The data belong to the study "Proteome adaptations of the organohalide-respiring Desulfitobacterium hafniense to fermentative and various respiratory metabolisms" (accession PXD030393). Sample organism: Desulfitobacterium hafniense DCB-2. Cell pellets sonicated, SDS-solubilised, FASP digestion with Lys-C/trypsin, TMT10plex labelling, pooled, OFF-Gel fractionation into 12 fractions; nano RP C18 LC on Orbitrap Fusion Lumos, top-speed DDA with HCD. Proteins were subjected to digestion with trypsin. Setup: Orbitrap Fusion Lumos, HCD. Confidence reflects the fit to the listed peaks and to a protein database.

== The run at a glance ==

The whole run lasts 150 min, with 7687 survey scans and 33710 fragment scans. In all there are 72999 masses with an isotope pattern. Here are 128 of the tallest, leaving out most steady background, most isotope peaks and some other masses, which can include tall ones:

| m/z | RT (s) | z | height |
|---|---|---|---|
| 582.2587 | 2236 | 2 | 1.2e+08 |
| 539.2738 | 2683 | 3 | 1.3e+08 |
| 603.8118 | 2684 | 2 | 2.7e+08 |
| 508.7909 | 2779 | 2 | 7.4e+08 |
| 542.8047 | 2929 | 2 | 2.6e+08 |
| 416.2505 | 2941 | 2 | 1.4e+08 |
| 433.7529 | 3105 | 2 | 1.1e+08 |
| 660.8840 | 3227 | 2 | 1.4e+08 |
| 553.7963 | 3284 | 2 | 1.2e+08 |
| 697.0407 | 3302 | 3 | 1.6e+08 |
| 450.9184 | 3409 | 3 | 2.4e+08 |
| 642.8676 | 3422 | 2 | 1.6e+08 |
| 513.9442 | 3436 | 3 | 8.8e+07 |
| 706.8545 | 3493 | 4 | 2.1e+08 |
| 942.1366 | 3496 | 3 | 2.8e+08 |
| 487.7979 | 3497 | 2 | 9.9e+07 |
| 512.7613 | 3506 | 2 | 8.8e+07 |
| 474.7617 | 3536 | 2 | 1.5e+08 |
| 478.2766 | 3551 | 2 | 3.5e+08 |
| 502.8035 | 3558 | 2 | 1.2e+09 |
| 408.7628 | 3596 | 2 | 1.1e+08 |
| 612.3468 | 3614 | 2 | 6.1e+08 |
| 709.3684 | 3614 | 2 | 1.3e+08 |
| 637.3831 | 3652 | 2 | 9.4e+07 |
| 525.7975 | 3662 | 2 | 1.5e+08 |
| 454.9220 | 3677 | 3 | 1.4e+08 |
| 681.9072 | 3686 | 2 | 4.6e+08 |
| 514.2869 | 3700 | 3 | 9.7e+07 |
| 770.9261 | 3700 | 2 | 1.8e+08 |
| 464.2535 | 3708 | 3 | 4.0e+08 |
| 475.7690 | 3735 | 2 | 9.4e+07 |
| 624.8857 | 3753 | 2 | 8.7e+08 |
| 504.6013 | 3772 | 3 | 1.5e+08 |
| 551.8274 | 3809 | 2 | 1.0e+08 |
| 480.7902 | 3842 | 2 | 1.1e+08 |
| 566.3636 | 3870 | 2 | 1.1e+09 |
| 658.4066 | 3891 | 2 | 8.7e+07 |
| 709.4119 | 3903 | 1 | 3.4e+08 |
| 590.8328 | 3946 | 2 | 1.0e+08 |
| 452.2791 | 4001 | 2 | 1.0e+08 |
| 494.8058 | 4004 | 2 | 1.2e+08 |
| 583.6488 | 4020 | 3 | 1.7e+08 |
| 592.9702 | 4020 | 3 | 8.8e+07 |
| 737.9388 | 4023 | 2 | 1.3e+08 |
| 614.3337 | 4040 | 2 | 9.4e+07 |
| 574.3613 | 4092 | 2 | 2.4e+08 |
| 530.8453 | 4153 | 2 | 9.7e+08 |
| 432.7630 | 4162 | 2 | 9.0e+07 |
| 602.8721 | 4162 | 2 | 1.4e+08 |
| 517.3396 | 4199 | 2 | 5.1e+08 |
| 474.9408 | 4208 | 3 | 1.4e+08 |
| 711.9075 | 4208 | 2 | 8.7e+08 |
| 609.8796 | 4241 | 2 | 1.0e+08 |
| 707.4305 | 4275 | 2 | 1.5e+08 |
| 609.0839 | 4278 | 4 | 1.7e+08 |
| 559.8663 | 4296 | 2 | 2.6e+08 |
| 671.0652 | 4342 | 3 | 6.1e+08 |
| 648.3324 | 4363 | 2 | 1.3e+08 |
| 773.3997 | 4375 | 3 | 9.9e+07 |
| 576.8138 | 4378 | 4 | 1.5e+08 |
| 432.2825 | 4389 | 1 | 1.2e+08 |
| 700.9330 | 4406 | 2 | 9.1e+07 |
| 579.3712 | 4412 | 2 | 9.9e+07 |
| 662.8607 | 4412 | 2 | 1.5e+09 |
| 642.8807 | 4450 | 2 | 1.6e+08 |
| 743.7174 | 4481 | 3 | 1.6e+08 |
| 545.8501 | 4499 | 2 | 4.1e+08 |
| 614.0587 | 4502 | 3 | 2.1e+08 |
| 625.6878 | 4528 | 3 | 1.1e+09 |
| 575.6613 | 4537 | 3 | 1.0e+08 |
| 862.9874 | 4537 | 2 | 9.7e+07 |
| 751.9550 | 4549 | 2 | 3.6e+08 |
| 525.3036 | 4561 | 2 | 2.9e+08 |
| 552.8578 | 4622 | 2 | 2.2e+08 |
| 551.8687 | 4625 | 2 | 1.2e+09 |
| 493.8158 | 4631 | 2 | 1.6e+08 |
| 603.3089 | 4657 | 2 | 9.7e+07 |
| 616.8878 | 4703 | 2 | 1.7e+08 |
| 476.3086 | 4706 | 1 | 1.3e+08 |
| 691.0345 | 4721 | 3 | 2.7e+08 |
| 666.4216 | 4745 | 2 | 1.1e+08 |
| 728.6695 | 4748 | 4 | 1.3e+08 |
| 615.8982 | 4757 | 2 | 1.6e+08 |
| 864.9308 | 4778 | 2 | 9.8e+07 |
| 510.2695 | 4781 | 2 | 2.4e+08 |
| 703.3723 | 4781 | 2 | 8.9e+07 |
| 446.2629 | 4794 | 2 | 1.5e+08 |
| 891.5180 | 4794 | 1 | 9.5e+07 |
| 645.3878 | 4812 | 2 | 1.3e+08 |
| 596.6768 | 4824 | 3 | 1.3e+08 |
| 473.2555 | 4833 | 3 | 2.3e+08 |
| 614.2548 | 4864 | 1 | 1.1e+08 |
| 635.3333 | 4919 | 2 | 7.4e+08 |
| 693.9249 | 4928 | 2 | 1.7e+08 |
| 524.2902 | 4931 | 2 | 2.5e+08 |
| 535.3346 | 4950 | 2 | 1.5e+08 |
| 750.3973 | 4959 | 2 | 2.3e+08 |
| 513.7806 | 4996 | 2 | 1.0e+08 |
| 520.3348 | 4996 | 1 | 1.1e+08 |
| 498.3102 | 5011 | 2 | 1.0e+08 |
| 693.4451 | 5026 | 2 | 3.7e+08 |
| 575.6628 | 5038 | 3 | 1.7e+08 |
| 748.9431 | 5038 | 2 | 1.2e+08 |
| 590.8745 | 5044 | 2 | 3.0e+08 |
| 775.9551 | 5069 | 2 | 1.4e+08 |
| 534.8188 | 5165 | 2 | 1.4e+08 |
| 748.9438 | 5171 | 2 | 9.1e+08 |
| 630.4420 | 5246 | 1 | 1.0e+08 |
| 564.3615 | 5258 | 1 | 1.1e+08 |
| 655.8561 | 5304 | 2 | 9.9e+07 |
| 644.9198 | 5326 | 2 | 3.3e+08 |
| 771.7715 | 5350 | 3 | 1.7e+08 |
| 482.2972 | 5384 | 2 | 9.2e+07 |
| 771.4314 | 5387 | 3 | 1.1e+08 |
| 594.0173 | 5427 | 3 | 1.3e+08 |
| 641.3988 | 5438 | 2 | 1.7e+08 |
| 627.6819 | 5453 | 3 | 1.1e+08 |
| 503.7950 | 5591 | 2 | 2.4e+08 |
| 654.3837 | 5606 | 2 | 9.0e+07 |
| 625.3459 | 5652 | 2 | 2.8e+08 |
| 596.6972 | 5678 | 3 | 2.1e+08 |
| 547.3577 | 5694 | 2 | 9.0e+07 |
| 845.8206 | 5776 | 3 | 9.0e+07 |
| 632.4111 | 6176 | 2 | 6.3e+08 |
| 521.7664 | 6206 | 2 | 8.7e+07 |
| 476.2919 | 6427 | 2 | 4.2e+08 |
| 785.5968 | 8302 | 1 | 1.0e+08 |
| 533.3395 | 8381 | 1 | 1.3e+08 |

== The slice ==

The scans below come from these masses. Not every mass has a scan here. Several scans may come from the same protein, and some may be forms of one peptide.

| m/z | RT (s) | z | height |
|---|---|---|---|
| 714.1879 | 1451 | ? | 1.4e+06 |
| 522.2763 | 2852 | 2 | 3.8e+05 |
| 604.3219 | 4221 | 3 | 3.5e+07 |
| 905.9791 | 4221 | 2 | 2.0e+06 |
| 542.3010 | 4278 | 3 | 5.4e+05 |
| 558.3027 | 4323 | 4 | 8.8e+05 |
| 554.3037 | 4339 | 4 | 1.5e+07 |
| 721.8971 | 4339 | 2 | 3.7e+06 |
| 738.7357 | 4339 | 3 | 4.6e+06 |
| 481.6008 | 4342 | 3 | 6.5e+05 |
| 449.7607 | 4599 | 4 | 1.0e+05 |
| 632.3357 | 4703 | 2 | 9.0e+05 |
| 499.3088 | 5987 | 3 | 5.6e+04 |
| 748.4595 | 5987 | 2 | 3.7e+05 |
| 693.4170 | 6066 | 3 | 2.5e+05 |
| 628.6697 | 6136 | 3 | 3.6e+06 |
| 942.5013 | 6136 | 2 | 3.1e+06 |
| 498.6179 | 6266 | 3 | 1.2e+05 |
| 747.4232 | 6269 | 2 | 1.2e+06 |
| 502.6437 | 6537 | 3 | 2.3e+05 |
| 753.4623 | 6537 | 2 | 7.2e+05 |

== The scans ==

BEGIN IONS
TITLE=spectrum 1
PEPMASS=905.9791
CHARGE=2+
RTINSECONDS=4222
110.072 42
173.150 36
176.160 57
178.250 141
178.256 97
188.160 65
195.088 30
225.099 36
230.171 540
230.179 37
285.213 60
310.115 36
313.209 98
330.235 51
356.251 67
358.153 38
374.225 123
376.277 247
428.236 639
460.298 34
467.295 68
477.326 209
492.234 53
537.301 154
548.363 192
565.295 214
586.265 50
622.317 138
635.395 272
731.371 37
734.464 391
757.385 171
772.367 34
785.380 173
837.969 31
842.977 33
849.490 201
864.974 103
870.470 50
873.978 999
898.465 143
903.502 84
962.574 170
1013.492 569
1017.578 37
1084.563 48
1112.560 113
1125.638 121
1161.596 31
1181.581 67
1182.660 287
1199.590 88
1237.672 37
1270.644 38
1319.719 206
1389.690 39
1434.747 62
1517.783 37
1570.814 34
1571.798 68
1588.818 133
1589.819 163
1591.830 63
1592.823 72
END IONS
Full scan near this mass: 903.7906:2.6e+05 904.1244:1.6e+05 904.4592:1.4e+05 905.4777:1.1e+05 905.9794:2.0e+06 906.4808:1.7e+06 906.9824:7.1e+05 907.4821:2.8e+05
Fragment ions: 376.277 = y1 +K[+229.1629]; 477.326 = y2 +T; 548.363 = y3 +A; 635.395 = y4 +S; 734.464 = y5 +V; 849.490 = y6 +D; 962.574 = y7 +L; 1125.638 = y8 +Y; 1182.660 = y9 +G; 1319.719 = y10 +H; 1434.747 = y11 +D; 492.234 = b2 +[+229.1629]-M[+15.9949]D; 460.298 = y2-NH3; 428.236 = b2-CH4SO; 565.295 = b3-CH4SO; 622.317 = b4-CH4SO; 785.380 = b5-CH4SO; 898.465 = b6-CH4SO; 1013.492 = b7-CH4SO; 1112.560 = b8-CH4SO; 1199.590 = b9-CH4SO; 873.978 = precursor-CH4SO²⁺; 310.115 = internal-DHG; 358.153 = internal-HGY; 110.072 = Imm-H; 230.171 = whole tag
Ranking:
#1 [+229.1629]-M[+15.9949]DHGYLDVSATK[+229.1629] (confident)
Protein: UDP-N-acetylglucosamine 1-carboxyvinyltransferase (murA, B8FZ31)

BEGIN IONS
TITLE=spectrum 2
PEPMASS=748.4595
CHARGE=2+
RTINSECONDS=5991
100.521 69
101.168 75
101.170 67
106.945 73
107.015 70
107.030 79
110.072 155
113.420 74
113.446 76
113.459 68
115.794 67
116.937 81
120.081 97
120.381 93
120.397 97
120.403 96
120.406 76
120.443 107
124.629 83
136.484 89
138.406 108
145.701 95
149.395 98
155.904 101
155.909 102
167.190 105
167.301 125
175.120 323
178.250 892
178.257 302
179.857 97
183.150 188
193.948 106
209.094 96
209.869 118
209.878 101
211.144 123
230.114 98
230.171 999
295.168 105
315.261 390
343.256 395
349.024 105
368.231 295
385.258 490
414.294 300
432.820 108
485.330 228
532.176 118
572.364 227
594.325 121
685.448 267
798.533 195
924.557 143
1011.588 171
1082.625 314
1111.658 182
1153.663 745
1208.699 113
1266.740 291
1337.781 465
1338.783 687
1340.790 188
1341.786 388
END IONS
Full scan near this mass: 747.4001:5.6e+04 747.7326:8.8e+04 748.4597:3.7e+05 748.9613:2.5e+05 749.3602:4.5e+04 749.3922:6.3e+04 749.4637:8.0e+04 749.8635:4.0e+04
Fragment ions: 175.120 = y1 +R; 385.258 = y3 +PI; 924.557 = y8; 1011.588 = y9 +S; 1082.625 = y10 +A; 1153.663 = y11 +A; 343.256 = b1 +[+229.1629]-I; 414.294 = b2 +A; 485.330 = b3 +A; 572.364 = b4 +S; 685.448 = b5 +L; 798.533 = b6 +L; 1111.658 = b9 +SPE; 368.231 = y3-NH3; 594.325 = y5-NH3; 315.261 = a1; 230.114 = internal-AAS; 230.171 = whole tag
Ranking:
#1 [+229.1629]-IAASLLSPEPIR (confident)
Protein: UDP-N-acetylglucosamine 1-carboxyvinyltransferase (murA, B8FZ31)

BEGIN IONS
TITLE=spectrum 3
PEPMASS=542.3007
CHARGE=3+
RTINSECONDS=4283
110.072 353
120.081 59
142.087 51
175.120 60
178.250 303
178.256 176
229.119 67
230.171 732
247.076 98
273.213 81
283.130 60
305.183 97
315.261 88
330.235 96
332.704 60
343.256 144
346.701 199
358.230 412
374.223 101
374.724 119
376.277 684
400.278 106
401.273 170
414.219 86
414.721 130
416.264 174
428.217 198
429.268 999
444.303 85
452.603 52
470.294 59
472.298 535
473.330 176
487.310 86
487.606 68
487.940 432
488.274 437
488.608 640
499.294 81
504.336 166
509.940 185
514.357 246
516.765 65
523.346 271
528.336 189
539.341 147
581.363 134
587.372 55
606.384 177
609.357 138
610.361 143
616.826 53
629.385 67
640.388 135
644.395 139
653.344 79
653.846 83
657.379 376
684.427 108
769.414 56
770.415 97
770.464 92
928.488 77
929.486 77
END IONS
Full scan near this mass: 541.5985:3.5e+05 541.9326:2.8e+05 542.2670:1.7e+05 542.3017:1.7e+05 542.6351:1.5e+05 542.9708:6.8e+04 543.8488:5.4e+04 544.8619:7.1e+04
Fragment ions: 376.277 = y1 +K[+229.1629]; 504.336 = y2 +Q; 428.217 = y5²⁺ +M[+15.9949]GM[+15.9949]; 400.278 = b2 +[+229.1629]-GI; 528.336 = b3 +Q; 657.379 = b4 +E; 770.464 = b5 +L; 487.310 = y2-NH3; 587.372 = y3-CH4SO; 644.395 = y4-CH4SO; 629.385 = a4; 230.171 = whole tag
Ranking:
#1 [+229.1629]-GIQELM[+15.9949]GM[+15.9949]QK[+229.1629] (confident)
Protein: Ribonuclease PH (rph, B8FVJ2)

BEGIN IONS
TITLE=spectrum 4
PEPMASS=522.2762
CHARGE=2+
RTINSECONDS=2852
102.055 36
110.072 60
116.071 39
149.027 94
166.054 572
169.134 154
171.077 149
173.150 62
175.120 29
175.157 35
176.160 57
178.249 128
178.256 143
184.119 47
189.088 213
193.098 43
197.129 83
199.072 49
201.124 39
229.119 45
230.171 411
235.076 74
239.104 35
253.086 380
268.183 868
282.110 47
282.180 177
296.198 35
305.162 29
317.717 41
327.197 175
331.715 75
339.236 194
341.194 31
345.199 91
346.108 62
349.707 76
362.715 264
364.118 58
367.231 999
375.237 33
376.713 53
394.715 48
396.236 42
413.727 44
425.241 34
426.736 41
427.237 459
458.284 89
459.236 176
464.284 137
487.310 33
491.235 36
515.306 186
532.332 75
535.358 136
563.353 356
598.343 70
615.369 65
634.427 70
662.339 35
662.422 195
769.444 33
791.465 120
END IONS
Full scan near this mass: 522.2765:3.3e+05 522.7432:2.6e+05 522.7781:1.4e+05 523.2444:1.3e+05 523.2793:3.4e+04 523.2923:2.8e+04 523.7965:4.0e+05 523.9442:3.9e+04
Fragment ions: 166.054 = y1 +M[+15.9949]; 253.086 = y2 +S; 367.231 = b1 +[+229.1629]-H; 464.284 = b2 +P; 563.353 = b3 +V; 662.422 = b4 +V; 331.715 = b4²⁺; 791.465 = b5 +E; 396.236 = b5²⁺; 189.088 = y2-CH4SO; 235.076 = y2-H2O; 364.118 = y3-H2O; 339.236 = a1; 535.358 = a3; 634.427 = a4; 296.198 = internal-PVV; 425.241 = internal-PVVE; 102.055 = Imm-E; 110.072 = Imm-H; 230.171 = whole tag
Ranking:
#1 [+229.1629]-HPVVESM[+15.9949] (confident)
Protein: DNA mismatch repair protein MutS (mutS, Q24X61)

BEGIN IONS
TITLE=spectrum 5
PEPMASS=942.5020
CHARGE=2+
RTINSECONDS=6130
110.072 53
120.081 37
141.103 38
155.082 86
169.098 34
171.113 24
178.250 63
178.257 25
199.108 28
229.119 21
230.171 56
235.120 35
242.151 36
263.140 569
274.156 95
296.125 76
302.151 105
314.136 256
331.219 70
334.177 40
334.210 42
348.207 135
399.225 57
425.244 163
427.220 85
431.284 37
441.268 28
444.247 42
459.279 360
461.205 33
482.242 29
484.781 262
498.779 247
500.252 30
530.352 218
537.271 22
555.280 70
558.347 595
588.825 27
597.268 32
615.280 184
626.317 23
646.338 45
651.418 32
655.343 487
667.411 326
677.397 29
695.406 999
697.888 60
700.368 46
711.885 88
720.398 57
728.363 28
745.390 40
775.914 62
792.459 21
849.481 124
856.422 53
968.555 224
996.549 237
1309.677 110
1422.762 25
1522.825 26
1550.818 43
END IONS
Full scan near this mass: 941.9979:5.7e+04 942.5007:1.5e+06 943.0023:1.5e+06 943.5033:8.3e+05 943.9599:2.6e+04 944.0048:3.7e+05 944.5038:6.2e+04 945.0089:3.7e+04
Fragment ions: 263.140 = y2 +PF; 334.177 = y3 +A; 331.219 = b1 +[+229.1629]-T; 459.279 = b2 +Q; 558.347 = b3 +V; 695.406 = b4 +H; 792.459 = b5 +P; 849.481 = b6 +G; 996.549 = b7 +F; 498.779 = b7²⁺; 1309.677 = b10 +PTD; 655.343 = b10²⁺; 1422.762 = b11 +L; 711.885 = b11²⁺; 1550.818 = b12 +Q; 775.914 = b12²⁺; 441.268 = b2-H2O; 677.397 = b4-H2O; 588.825 = b9-H2O²⁺; 646.338 = b10-H2O²⁺; 431.284 = a2; 530.352 = a3; 667.411 = a4; 968.555 = a7; 1522.825 = a12; 141.103 = internal-AP-CO; 155.082 = internal-PG; 169.098 = internal-AP; 171.113 = internal-PT-CO; 199.108 = internal-PT; 229.119 = internal-DL; 235.120 = internal-HP; 242.151 = internal-LQ; 296.125 = internal-PTD-H2O; 302.151 = internal-PGF; 314.136 = internal-PTD; 427.220 = internal-PTDL; 461.205 = internal-FPTD; 500.252 = internal-PGFPT; 555.280 = internal-PTDLQ; 615.280 = internal-PGFPTD; 626.317 = internal-PTDLQA; 110.072 = Imm-H; 120.081 = Imm-F; 230.171 = whole tag
Ranking:
#1 [+229.1629]-TQVHPGFPTDLQAPF (confident)
Protein: UDP-N-acetylglucosamine 1-carboxyvinyltransferase (murA, B8FZ31)

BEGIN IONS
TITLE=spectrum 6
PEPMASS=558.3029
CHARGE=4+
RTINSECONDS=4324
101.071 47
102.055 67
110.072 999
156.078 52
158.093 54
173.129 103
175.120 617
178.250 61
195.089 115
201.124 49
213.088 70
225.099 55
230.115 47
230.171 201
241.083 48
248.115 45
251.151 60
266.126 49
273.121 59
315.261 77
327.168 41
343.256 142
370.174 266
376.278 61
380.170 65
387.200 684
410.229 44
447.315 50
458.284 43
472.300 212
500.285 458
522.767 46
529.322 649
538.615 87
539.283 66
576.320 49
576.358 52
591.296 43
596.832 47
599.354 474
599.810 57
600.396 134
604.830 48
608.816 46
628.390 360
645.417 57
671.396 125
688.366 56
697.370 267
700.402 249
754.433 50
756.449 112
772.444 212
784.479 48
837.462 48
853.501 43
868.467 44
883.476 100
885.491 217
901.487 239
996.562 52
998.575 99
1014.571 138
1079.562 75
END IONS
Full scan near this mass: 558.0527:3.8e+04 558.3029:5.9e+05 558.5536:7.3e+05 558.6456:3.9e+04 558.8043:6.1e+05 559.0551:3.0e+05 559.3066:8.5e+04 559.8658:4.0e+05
Fragment ions: -
Ranking: unidentified

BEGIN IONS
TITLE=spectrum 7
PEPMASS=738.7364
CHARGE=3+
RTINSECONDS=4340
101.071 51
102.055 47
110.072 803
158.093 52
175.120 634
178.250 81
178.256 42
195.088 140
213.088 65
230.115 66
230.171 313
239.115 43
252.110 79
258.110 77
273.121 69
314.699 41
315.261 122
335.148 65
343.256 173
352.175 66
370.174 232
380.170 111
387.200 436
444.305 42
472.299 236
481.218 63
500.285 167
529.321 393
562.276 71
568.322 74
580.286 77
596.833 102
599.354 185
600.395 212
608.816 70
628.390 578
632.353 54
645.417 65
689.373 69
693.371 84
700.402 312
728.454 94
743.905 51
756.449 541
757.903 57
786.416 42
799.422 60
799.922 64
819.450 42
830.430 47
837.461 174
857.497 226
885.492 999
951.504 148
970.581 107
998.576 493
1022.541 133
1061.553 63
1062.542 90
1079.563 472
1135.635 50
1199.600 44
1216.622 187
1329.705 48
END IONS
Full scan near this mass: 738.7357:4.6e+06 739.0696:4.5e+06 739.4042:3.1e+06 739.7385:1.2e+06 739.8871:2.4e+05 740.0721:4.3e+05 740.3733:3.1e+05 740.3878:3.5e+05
Fragment ions: 175.120 = y1 +R; 387.200 = y3 +PD; 500.285 = y4 +I; 599.354 = y5 +V; 700.402 = y6 +T; 837.461 = y7 +H; 951.504 = y8 +N; 1022.541 = y9 +A; 1079.563 = y10 +G; 1216.622 = y11 +H; 608.816 = y11²⁺; 1329.705 = y12 +L; 343.256 = b1 +[+229.1629]-I; 472.299 = b2 +E; 529.321 = b3 +G; 628.390 = b4 +V; 756.449 = b5 +Q; 885.492 = b6 +E; 998.576 = b7 +L; 1135.635 = b8 +H; 568.322 = b8²⁺; 596.833 = b9²⁺ +G; 632.353 = b10²⁺ +A; 689.373 = b11²⁺ +N; 757.903 = b12²⁺ +H; 158.093 = y1-NH3; 273.121 = y2-NH3; 370.174 = y3-NH3; 819.450 = y7-H2O; 1061.553 = y10-H2O; 1062.542 = y10-NH3; 1199.600 = y11-NH3; 799.422 = b13-H2O²⁺; 315.261 = a1; 444.305 = a2; 600.395 = a4; 728.454 = a5; 857.497 = a6; 970.581 = a7; 195.088 = internal-HG; 213.088 = internal-PD; 230.115 = internal-QE-CO; 239.115 = internal-HT; 252.110 = internal-NH; 258.110 = internal-QE; 380.170 = internal-HGAN; 101.071 = Imm-Q; 102.055 = Imm-E; 110.072 = Imm-H; 230.171 = whole tag; 799.922 = b13-H2O²⁺ isotope
Ranking:
#1 [+229.1629]-IEGVQELHGANHTVIPDR (confident)
Protein: UDP-N-acetylglucosamine 1-carboxyvinyltransferase (murA, B8FZ31)

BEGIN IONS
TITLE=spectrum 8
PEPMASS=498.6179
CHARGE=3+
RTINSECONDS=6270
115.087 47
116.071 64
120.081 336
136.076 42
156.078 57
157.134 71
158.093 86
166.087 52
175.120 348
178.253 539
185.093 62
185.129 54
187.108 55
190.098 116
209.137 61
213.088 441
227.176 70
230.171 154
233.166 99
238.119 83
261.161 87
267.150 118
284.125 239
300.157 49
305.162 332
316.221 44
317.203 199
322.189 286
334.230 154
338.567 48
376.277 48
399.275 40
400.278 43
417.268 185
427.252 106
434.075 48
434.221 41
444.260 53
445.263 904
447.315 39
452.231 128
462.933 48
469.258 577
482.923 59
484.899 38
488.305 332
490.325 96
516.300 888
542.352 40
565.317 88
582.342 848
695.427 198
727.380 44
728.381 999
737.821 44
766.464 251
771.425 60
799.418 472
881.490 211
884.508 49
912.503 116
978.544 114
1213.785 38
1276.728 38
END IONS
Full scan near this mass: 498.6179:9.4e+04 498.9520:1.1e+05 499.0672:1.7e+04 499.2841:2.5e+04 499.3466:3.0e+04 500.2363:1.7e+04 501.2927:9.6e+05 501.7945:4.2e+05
Fragment ions: 175.120 = y1 +R; 322.189 = y2 +F; 469.258 = y3 +F; 582.342 = y4 +L; 695.427 = y5 +I; 766.464 = y6 +A; 881.490 = y7 +D; 978.544 = y8 +P; 317.203 = b1 +[+229.1629]-S; 445.263 = b2 +Q; 516.300 = b3 +A; 728.381 = b5 +PD; 799.418 = b6 +A; 912.503 = b7 +I; 158.093 = y1-NH3; 305.162 = y2-NH3; 452.231 = y3-NH3; 565.317 = y4-NH3; 427.252 = b2-H2O; 417.268 = a2; 488.305 = a3; 771.425 = a6; 884.508 = a7; 157.134 = internal-AI-CO; 185.093 = internal-PD-CO; 185.129 = internal-AI; 213.088 = internal-PD; 227.176 = internal-IL; 233.166 = internal-LF-CO; 261.161 = internal-LF; 284.125 = internal-APD; 300.157 = internal-DAI; 120.081 = Imm-F; 230.171 = whole tag
Ranking:
#1 [+229.1629]-SQAPDAILFFR (confident)
Protein: DNA mismatch repair protein MutS (mutS, Q24X61)

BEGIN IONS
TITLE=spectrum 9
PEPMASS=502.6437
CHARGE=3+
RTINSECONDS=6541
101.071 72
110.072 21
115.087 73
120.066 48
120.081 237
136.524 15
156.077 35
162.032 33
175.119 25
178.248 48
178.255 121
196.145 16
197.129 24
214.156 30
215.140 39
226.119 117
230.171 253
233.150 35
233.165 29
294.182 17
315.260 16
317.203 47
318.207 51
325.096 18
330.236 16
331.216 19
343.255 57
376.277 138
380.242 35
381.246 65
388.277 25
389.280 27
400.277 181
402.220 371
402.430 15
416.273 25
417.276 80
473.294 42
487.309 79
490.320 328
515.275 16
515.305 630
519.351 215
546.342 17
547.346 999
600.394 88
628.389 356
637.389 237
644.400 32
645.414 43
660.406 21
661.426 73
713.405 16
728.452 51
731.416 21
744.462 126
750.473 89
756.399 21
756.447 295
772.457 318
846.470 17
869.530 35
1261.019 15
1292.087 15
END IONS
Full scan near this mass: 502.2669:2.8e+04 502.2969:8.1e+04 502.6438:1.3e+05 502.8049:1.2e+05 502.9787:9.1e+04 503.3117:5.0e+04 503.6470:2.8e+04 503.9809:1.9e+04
Fragment ions: 376.277 = y1 +K[+229.1629]; 490.320 = y2 +N; 637.389 = y3 +F; 750.473 = y4 +L; 402.220 = b2 +[+229.1629]-GD; 515.305 = b3 +L; 628.389 = b4 +I; 756.447 = b5 +Q; 869.530 = b6 +L; 473.294 = y2-NH3; 487.309 = a3; 600.394 = a4; 728.452 = a5; 101.071 = Imm-Q; 120.081 = Imm-F; 230.171 = whole tag
Ranking:
#1 [+229.1629]-GDLIQLFNK[+229.1629] (confident)
Protein: a variant or close relative of DNA mismatch repair protein MutS (mutS, Q24X61)

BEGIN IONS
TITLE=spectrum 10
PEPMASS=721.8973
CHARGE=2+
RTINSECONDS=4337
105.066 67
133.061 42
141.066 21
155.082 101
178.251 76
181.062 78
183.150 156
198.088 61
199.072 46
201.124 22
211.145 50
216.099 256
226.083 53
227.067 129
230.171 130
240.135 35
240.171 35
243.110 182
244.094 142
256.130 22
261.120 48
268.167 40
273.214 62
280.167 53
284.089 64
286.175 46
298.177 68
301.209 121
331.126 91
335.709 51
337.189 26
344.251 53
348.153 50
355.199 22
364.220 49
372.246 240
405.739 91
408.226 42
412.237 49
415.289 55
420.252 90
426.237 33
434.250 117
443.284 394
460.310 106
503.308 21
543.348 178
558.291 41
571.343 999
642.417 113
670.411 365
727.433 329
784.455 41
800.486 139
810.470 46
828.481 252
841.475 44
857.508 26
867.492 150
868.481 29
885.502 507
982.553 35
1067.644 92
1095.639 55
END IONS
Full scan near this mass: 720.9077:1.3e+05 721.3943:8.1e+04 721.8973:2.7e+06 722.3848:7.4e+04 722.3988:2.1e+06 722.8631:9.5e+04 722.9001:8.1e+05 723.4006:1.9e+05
Fragment ions: 133.061 = y1 +N; 261.120 = y2 +Q; 348.153 = y3 +S; 558.291 = y5 +PL; 301.209 = b1 +[+229.1629]-A; 372.246 = b2 +A; 443.284 = b3 +A; 571.343 = b4 +Q; 670.411 = b5 +V; 727.433 = b6 +G; 828.481 = b7 +T; 885.502 = b8 +G; 982.553 = b9 +P; 1095.639 = b10 +L; 243.110 = y2-H2O; 244.094 = y2-NH3; 331.126 = y3-NH3; 810.470 = b7-H2O; 867.492 = b8-H2O; 868.481 = b8-NH3; 273.214 = a1; 344.251 = a2; 415.289 = a3; 543.348 = a4; 642.417 = a5; 800.486 = a7; 857.508 = a8; 1067.644 = a10; 155.082 = internal-GP; 183.150 = internal-PL-CO; 198.088 = internal-SQ-H2O; 201.124 = internal-LS; 211.145 = internal-PL; 216.099 = internal-SQ; 256.130 = internal-TGP; 268.167 = internal-GPL; 280.167 = internal-PLS-H2O; 298.177 = internal-PLS; 355.199 = internal-GPLS; 426.237 = internal-PLSQ; 230.171 = whole tag
Ranking:
#1 [+229.1629]-AAAQVGTGPLSQN (confident)
Protein: Ribonuclease PH (rph, B8FVJ2)

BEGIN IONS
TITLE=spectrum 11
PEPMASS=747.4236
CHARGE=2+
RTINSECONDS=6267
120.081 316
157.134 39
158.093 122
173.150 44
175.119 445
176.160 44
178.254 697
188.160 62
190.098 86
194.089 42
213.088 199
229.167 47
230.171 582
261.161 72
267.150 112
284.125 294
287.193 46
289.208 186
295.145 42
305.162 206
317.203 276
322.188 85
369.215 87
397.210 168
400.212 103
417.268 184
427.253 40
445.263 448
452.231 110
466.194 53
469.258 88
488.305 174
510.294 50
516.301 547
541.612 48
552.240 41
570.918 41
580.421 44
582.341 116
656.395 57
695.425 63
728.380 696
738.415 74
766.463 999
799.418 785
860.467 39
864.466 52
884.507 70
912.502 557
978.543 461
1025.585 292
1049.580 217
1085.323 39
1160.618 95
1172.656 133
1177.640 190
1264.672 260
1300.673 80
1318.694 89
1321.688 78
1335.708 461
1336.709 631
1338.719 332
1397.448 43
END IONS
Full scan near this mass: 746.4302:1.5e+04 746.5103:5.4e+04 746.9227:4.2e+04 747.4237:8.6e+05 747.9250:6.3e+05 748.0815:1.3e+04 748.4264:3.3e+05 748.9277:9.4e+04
The same neutral mass as scan 8, in a different charge state and at about the same time. The peaks in common include that scan's b7, y1, y2, y3, y4, y5, y6 and y8.
Fragment ions: 175.119 = y1 +R; 322.188 = y2 +F; 469.258 = y3 +F; 582.341 = y4 +L; 695.425 = y5 +I; 766.463 = y6 +A; 978.543 = y8 +PD; 1049.580 = y9 +A; 1177.640 = y10 +Q; 317.203 = b1 +[+229.1629]-S; 445.263 = b2 +Q; 516.301 = b3 +A; 728.380 = b5 +PD; 799.418 = b6 +A; 912.502 = b7 +I; 1025.585 = b8 +L; 1172.656 = b9 +F; 158.093 = y1-NH3; 305.162 = y2-NH3; 452.231 = y3-NH3; 864.466 = y7-NH3; 1160.618 = y10-NH3; 427.253 = b2-H2O; 289.208 = a1; 417.268 = a2; 488.305 = a3; 884.507 = a7; 738.415 = precursor-H2O²⁺; 213.088 = internal-PD; 261.161 = internal-LF; 267.150 = internal-FF-CO; 284.125 = internal-APD; 295.145 = internal-FF; 397.210 = internal-PDAI; 510.294 = internal-PDAIL; 120.081 = Imm-F; 230.171 = whole tag
Ranking:
#1 [+229.1629]-SQAPDAILFFR (confident)
Protein: DNA mismatch repair protein MutS (mutS, Q24X61)

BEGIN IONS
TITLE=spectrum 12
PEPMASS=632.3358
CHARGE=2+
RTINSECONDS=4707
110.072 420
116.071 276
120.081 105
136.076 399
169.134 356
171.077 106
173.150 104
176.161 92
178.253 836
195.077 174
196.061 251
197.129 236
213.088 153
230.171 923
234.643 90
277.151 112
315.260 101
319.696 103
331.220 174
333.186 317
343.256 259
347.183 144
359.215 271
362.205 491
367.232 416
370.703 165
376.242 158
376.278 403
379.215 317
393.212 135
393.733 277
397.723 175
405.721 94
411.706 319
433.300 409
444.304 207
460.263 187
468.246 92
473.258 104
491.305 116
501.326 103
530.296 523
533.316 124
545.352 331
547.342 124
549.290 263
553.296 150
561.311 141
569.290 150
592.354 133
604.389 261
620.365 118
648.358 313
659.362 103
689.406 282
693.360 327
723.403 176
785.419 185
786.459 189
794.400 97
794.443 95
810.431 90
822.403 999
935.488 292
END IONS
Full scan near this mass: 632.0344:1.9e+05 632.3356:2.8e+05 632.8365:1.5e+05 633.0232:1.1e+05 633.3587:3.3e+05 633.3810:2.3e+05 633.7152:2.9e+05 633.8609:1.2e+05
Fragment ions: 116.071 = y1 +P; 367.232 = b1 +[+229.1629]-H; 530.296 = b2 +Y; 693.360 = b3 +Y; 822.403 = b4 +E; 411.706 = b4²⁺; 935.488 = b5 +L; 468.246 = b5²⁺; 213.088 = y2-NH3; 553.296 = y5-H2O; 110.072 = Imm-H; 136.076 = Imm-Y; 230.171 = whole tag
Ranking:
#1 [+229.1629]-HYYELVNP (probable)
Protein: Beta-lactamase domain protein (Dhaf_1031, B8FZL7)

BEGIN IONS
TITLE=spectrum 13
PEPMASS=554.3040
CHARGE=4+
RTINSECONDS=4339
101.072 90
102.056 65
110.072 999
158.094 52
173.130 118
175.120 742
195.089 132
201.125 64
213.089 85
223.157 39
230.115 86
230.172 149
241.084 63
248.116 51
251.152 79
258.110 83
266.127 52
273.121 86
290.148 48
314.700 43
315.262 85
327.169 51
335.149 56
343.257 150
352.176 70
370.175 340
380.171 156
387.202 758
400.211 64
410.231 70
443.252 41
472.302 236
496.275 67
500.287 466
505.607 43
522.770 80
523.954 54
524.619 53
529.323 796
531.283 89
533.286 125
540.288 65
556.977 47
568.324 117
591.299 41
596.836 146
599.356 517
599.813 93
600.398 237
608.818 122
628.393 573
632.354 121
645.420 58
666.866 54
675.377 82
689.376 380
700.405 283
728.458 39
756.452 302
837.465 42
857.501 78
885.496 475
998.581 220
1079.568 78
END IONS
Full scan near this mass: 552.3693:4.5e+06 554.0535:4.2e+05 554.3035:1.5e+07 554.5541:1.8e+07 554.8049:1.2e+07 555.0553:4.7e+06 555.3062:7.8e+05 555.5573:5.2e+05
Same neutral mass as scan 7, at another charge and at about the same time. The peaks in common include scan 7's y1, y3, y4, y5, y6, y7, y10 and y11²⁺.
Fragment ions: 175.120 = y1 +R; 290.148 = y2 +D; 387.202 = y3 +P; 500.287 = y4 +I; 599.356 = y5 +V; 700.405 = y6 +T; 837.465 = y7 +H; 1079.568 = y10 +GAN; 540.288 = y10²⁺; 608.818 = y11²⁺ +H; 343.257 = b1 +[+229.1629]-I; 472.302 = b2 +E; 529.323 = b3 +G; 628.393 = b4 +V; 756.452 = b5 +Q; 885.496 = b6 +E; 998.581 = b7 +L; 568.324 = b8²⁺ +H; 596.836 = b9²⁺ +G; 632.354 = b10²⁺ +A; 689.376 = b11²⁺ +N; 505.607 = b12³⁺ +H; 158.094 = y1-NH3; 273.121 = y2-NH3; 370.175 = y3-NH3; 410.231 = y7-H2O²⁺; 531.283 = y10-H2O²⁺; 599.813 = y11-H2O²⁺; 315.262 = a1; 600.398 = a4; 728.458 = a5; 857.501 = a6; 173.130 = internal-TV-CO; 195.089 = internal-HG; 201.125 = internal-TV; 213.089 = internal-PD; 223.157 = internal-LH-CO; 230.115 = internal-QE-CO; 251.152 = internal-LH; 258.110 = internal-QE; 266.127 = internal-HGA; 380.171 = internal-HGAN; 101.072 = Imm-Q; 102.056 = Imm-E; 110.072 = Imm-H; 230.172 = whole tag
Ranking:
#1 [+229.1629]-IEGVQELHGANHTVIPDR (confident)
Protein: UDP-N-acetylglucosamine 1-carboxyvinyltransferase (murA, B8FZ31)

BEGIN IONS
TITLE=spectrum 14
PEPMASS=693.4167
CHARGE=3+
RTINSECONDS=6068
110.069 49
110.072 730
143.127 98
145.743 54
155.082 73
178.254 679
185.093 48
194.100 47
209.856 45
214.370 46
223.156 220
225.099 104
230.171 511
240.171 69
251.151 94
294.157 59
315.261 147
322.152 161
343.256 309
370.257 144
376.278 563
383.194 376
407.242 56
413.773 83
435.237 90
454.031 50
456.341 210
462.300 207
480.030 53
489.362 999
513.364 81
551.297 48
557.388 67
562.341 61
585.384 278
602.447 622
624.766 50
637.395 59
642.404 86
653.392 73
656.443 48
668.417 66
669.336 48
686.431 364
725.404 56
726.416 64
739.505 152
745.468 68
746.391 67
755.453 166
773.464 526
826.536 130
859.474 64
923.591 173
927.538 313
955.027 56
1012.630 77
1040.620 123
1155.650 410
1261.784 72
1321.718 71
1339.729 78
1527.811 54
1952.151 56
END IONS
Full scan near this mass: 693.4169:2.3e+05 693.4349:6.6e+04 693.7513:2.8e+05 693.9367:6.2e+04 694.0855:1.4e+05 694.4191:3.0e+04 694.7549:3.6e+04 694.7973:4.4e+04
Fragment ions: 376.278 = y1 +K[+229.1629]; 489.362 = y2 +L; 602.447 = y3 +I; 739.505 = y4 +H; 370.257 = y4²⁺; 826.536 = y5 +S; 413.773 = y5²⁺; 923.591 = y6 +P; 462.300 = y6²⁺; 653.392 = y10²⁺; 343.256 = b1 +[+229.1629]-I; 456.341 = b2 +L; 585.384 = b3 +E; 686.431 = b4 +T; 773.464 = b5 +S; 927.538 = b7 +PG; 1040.620 = b8 +I; 1155.650 = b9 +D; 1339.729 = b11 +PS; 668.417 = b4-H2O; 755.453 = b5-H2O; 1321.718 = b11-H2O; 315.261 = a1; 557.388 = a3; 745.468 = a5; 1012.630 = a8; 155.082 = internal-PG; 185.093 = internal-SP; 223.156 = internal-HI-CO; 225.099 = internal-SH; 251.151 = internal-HI; 322.152 = internal-PSH; 383.194 = internal-PGID; 435.237 = internal-PSHI; 110.072 = Imm-H; 230.171 = whole tag
Ranking:
#1 [+229.1629]-ILETSPGIDPSHILK[+229.1629] (confident)
Protein: DNA mismatch repair protein MutS (mutS, Q24X61)

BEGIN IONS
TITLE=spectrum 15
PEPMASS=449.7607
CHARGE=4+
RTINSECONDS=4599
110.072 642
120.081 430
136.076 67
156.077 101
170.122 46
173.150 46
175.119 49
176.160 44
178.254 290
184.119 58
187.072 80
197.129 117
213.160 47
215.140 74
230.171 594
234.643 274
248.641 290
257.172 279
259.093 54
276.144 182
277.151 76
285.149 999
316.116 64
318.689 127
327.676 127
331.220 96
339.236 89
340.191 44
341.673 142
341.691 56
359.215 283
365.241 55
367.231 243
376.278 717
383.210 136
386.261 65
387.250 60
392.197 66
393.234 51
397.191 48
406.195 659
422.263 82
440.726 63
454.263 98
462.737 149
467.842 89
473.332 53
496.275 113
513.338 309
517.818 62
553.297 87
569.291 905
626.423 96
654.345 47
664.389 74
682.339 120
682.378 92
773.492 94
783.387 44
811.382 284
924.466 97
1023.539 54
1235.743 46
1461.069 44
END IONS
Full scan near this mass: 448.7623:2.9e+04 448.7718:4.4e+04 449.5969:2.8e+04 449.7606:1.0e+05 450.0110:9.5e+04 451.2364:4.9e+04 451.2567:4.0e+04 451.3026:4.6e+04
Fragment ions: 376.278 = y1 +K[+229.1629]; 513.338 = y2 +H; 257.172 = y2²⁺; 626.423 = y3 +L; 773.492 = y4 +F; 387.250 = y4²⁺; 359.215 = b1 +[+229.1629]-E; 496.275 = b2 +H; 248.641 = b2²⁺; 553.297 = b3 +G; 277.151 = b3²⁺; 682.339 = b4 +E; 341.673 = b4²⁺; 811.382 = b5 +E; 406.195 = b5²⁺; 924.466 = b6 +I; 462.737 = b6²⁺; 1023.539 = b7 +V; 397.191 = b5-H2O²⁺; 331.220 = a1; 654.345 = a4; 783.387 = a5; 187.072 = internal-GE; 213.160 = internal-IV; 259.093 = internal-EE; 316.116 = internal-GEE; 110.072 = Imm-H; 120.081 = Imm-F; 230.171 = whole tag
Ranking:
#1 [+229.1629]-EHGEEIVFLHK[+229.1629] (confident)
Protein: DNA mismatch repair protein MutS (mutS, Q24X61)

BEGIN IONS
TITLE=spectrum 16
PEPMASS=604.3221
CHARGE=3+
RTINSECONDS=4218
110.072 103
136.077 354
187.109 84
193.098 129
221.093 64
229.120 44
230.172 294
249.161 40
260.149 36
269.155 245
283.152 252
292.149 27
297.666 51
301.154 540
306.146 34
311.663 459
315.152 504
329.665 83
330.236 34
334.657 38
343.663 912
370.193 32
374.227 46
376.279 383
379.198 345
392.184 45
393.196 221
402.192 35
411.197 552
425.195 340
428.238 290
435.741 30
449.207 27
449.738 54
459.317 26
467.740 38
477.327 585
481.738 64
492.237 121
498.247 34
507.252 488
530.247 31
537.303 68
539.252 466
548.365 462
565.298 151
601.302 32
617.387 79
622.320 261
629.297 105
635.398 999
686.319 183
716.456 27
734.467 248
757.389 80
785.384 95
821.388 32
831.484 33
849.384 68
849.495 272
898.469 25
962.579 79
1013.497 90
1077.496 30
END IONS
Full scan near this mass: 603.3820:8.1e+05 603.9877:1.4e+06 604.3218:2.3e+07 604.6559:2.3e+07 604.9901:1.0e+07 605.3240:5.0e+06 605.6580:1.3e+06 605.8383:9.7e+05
Same neutral mass as scan 1, in a different charge state and at about the same time. Shared peaks include scan 1's b2, y1, y2, y3, y4, y5, y6 and y7.
Fragment ions: 376.279 = y1 +K[+229.1629]; 477.327 = y2 +T; 548.365 = y3 +A; 635.398 = y4 +S; 734.467 = y5 +V; 849.495 = y6 +D; 962.579 = y7 +L; 492.237 = b2 +[+229.1629]-M[+15.9949]D; 629.297 = b3 +H; 315.152 = b3²⁺; 686.319 = b4 +G; 343.663 = b4²⁺; 849.384 = b5 +Y; 425.195 = b5²⁺; 481.738 = b6²⁺ +L; 1077.496 = b7 +D; 539.252 = b7²⁺; 459.317 = y2-H2O; 617.387 = y4-H2O; 716.456 = y5-H2O; 831.484 = y6-H2O; 428.238 = b2-CH4SO; 565.298 = b3-CH4SO; 306.146 = b3-H2O²⁺; 622.320 = b4-CH4SO; 334.657 = b4-H2O²⁺; 785.384 = b5-CH4SO; 898.469 = b6-CH4SO; 1013.497 = b7-CH4SO; 530.247 = b7-H2O²⁺; 601.302 = a3; 821.388 = a5; 187.109 = internal-VS; 193.098 = internal-GY-CO; 221.093 = internal-GY; 229.120 = internal-LD; 392.184 = internal-YLD; 449.207 = internal-GYLD; 110.072 = Imm-H; 136.077 = Imm-Y; 230.172 = whole tag
Ranking:
#1 [+229.1629]-M[+15.9949]DHGYLDVSATK[+229.1629] (confident)
Protein: UDP-N-acetylglucosamine 1-carboxyvinyltransferase (murA, B8FZ31)

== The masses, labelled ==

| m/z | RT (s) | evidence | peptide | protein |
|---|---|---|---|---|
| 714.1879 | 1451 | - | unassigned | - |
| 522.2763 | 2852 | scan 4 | [+229.1629]-HPVVESM[+15.9949] | mutS |
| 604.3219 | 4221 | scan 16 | [+229.1629]-M[+15.9949]DHGYLDVSATK[+229.1629] | murA |
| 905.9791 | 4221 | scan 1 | [+229.1629]-M[+15.9949]DHGYLDVSATK[+229.1629] | murA |
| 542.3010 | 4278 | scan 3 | [+229.1629]-GIQELM[+15.9949]GM[+15.9949]QK[+229.1629] | rph |
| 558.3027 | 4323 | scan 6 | unassigned | - |
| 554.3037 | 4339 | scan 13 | [+229.1629]-IEGVQELHGANHTVIPDR | murA |
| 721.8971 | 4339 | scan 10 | [+229.1629]-AAAQVGTGPLSQN | rph |
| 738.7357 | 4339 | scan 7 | [+229.1629]-IEGVQELHGANHTVIPDR | murA |
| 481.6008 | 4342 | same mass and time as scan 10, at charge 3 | [+229.1629]-AAAQVGTGPLSQN | rph |
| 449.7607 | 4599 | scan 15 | [+229.1629]-EHGEEIVFLHK[+229.1629] | mutS |
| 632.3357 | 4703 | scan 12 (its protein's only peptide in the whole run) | [+229.1629]-HYYELVNP | Beta-lactamase domain protein (B8FZL7) (rests on one peptide) |
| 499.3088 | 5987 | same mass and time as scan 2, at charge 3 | [+229.1629]-IAASLLSPEPIR | murA |
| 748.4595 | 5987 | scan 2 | [+229.1629]-IAASLLSPEPIR | murA |
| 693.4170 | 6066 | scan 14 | [+229.1629]-ILETSPGIDPSHILK[+229.1629] | mutS |
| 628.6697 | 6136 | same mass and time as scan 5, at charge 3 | [+229.1629]-TQVHPGFPTDLQAPF | murA |
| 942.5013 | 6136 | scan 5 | [+229.1629]-TQVHPGFPTDLQAPF | murA |
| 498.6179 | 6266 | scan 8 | [+229.1629]-SQAPDAILFFR | mutS |
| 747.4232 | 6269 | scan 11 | [+229.1629]-SQAPDAILFFR | mutS |
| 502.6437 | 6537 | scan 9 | [+229.1629]-GDLIQLFNK[+229.1629] | a variant or close relative of mutS |
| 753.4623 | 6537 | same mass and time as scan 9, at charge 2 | [+229.1629]-GDLIQLFNK[+229.1629] | a variant or close relative of mutS |

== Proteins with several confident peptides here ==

- Scans 1, 2, 5, 7, 13 and 16: 4 peptides of UDP-N-acetylglucosamine 1-carboxyvinyltransferase (murA, B8FZ31). These scans cover residues 29-40, 139-150, 215-232 and 295-309 of its 416 residues.
- Scans 3 and 10: 2 peptides of Ribonuclease PH (rph, B8FVJ2). These scans cover residues 225-247 of its 247 residues.
- Scans 4, 8, 9, 11, 14 and 15: 5 peptides of DNA mismatch repair protein MutS (mutS, Q24X61) or of its close relatives.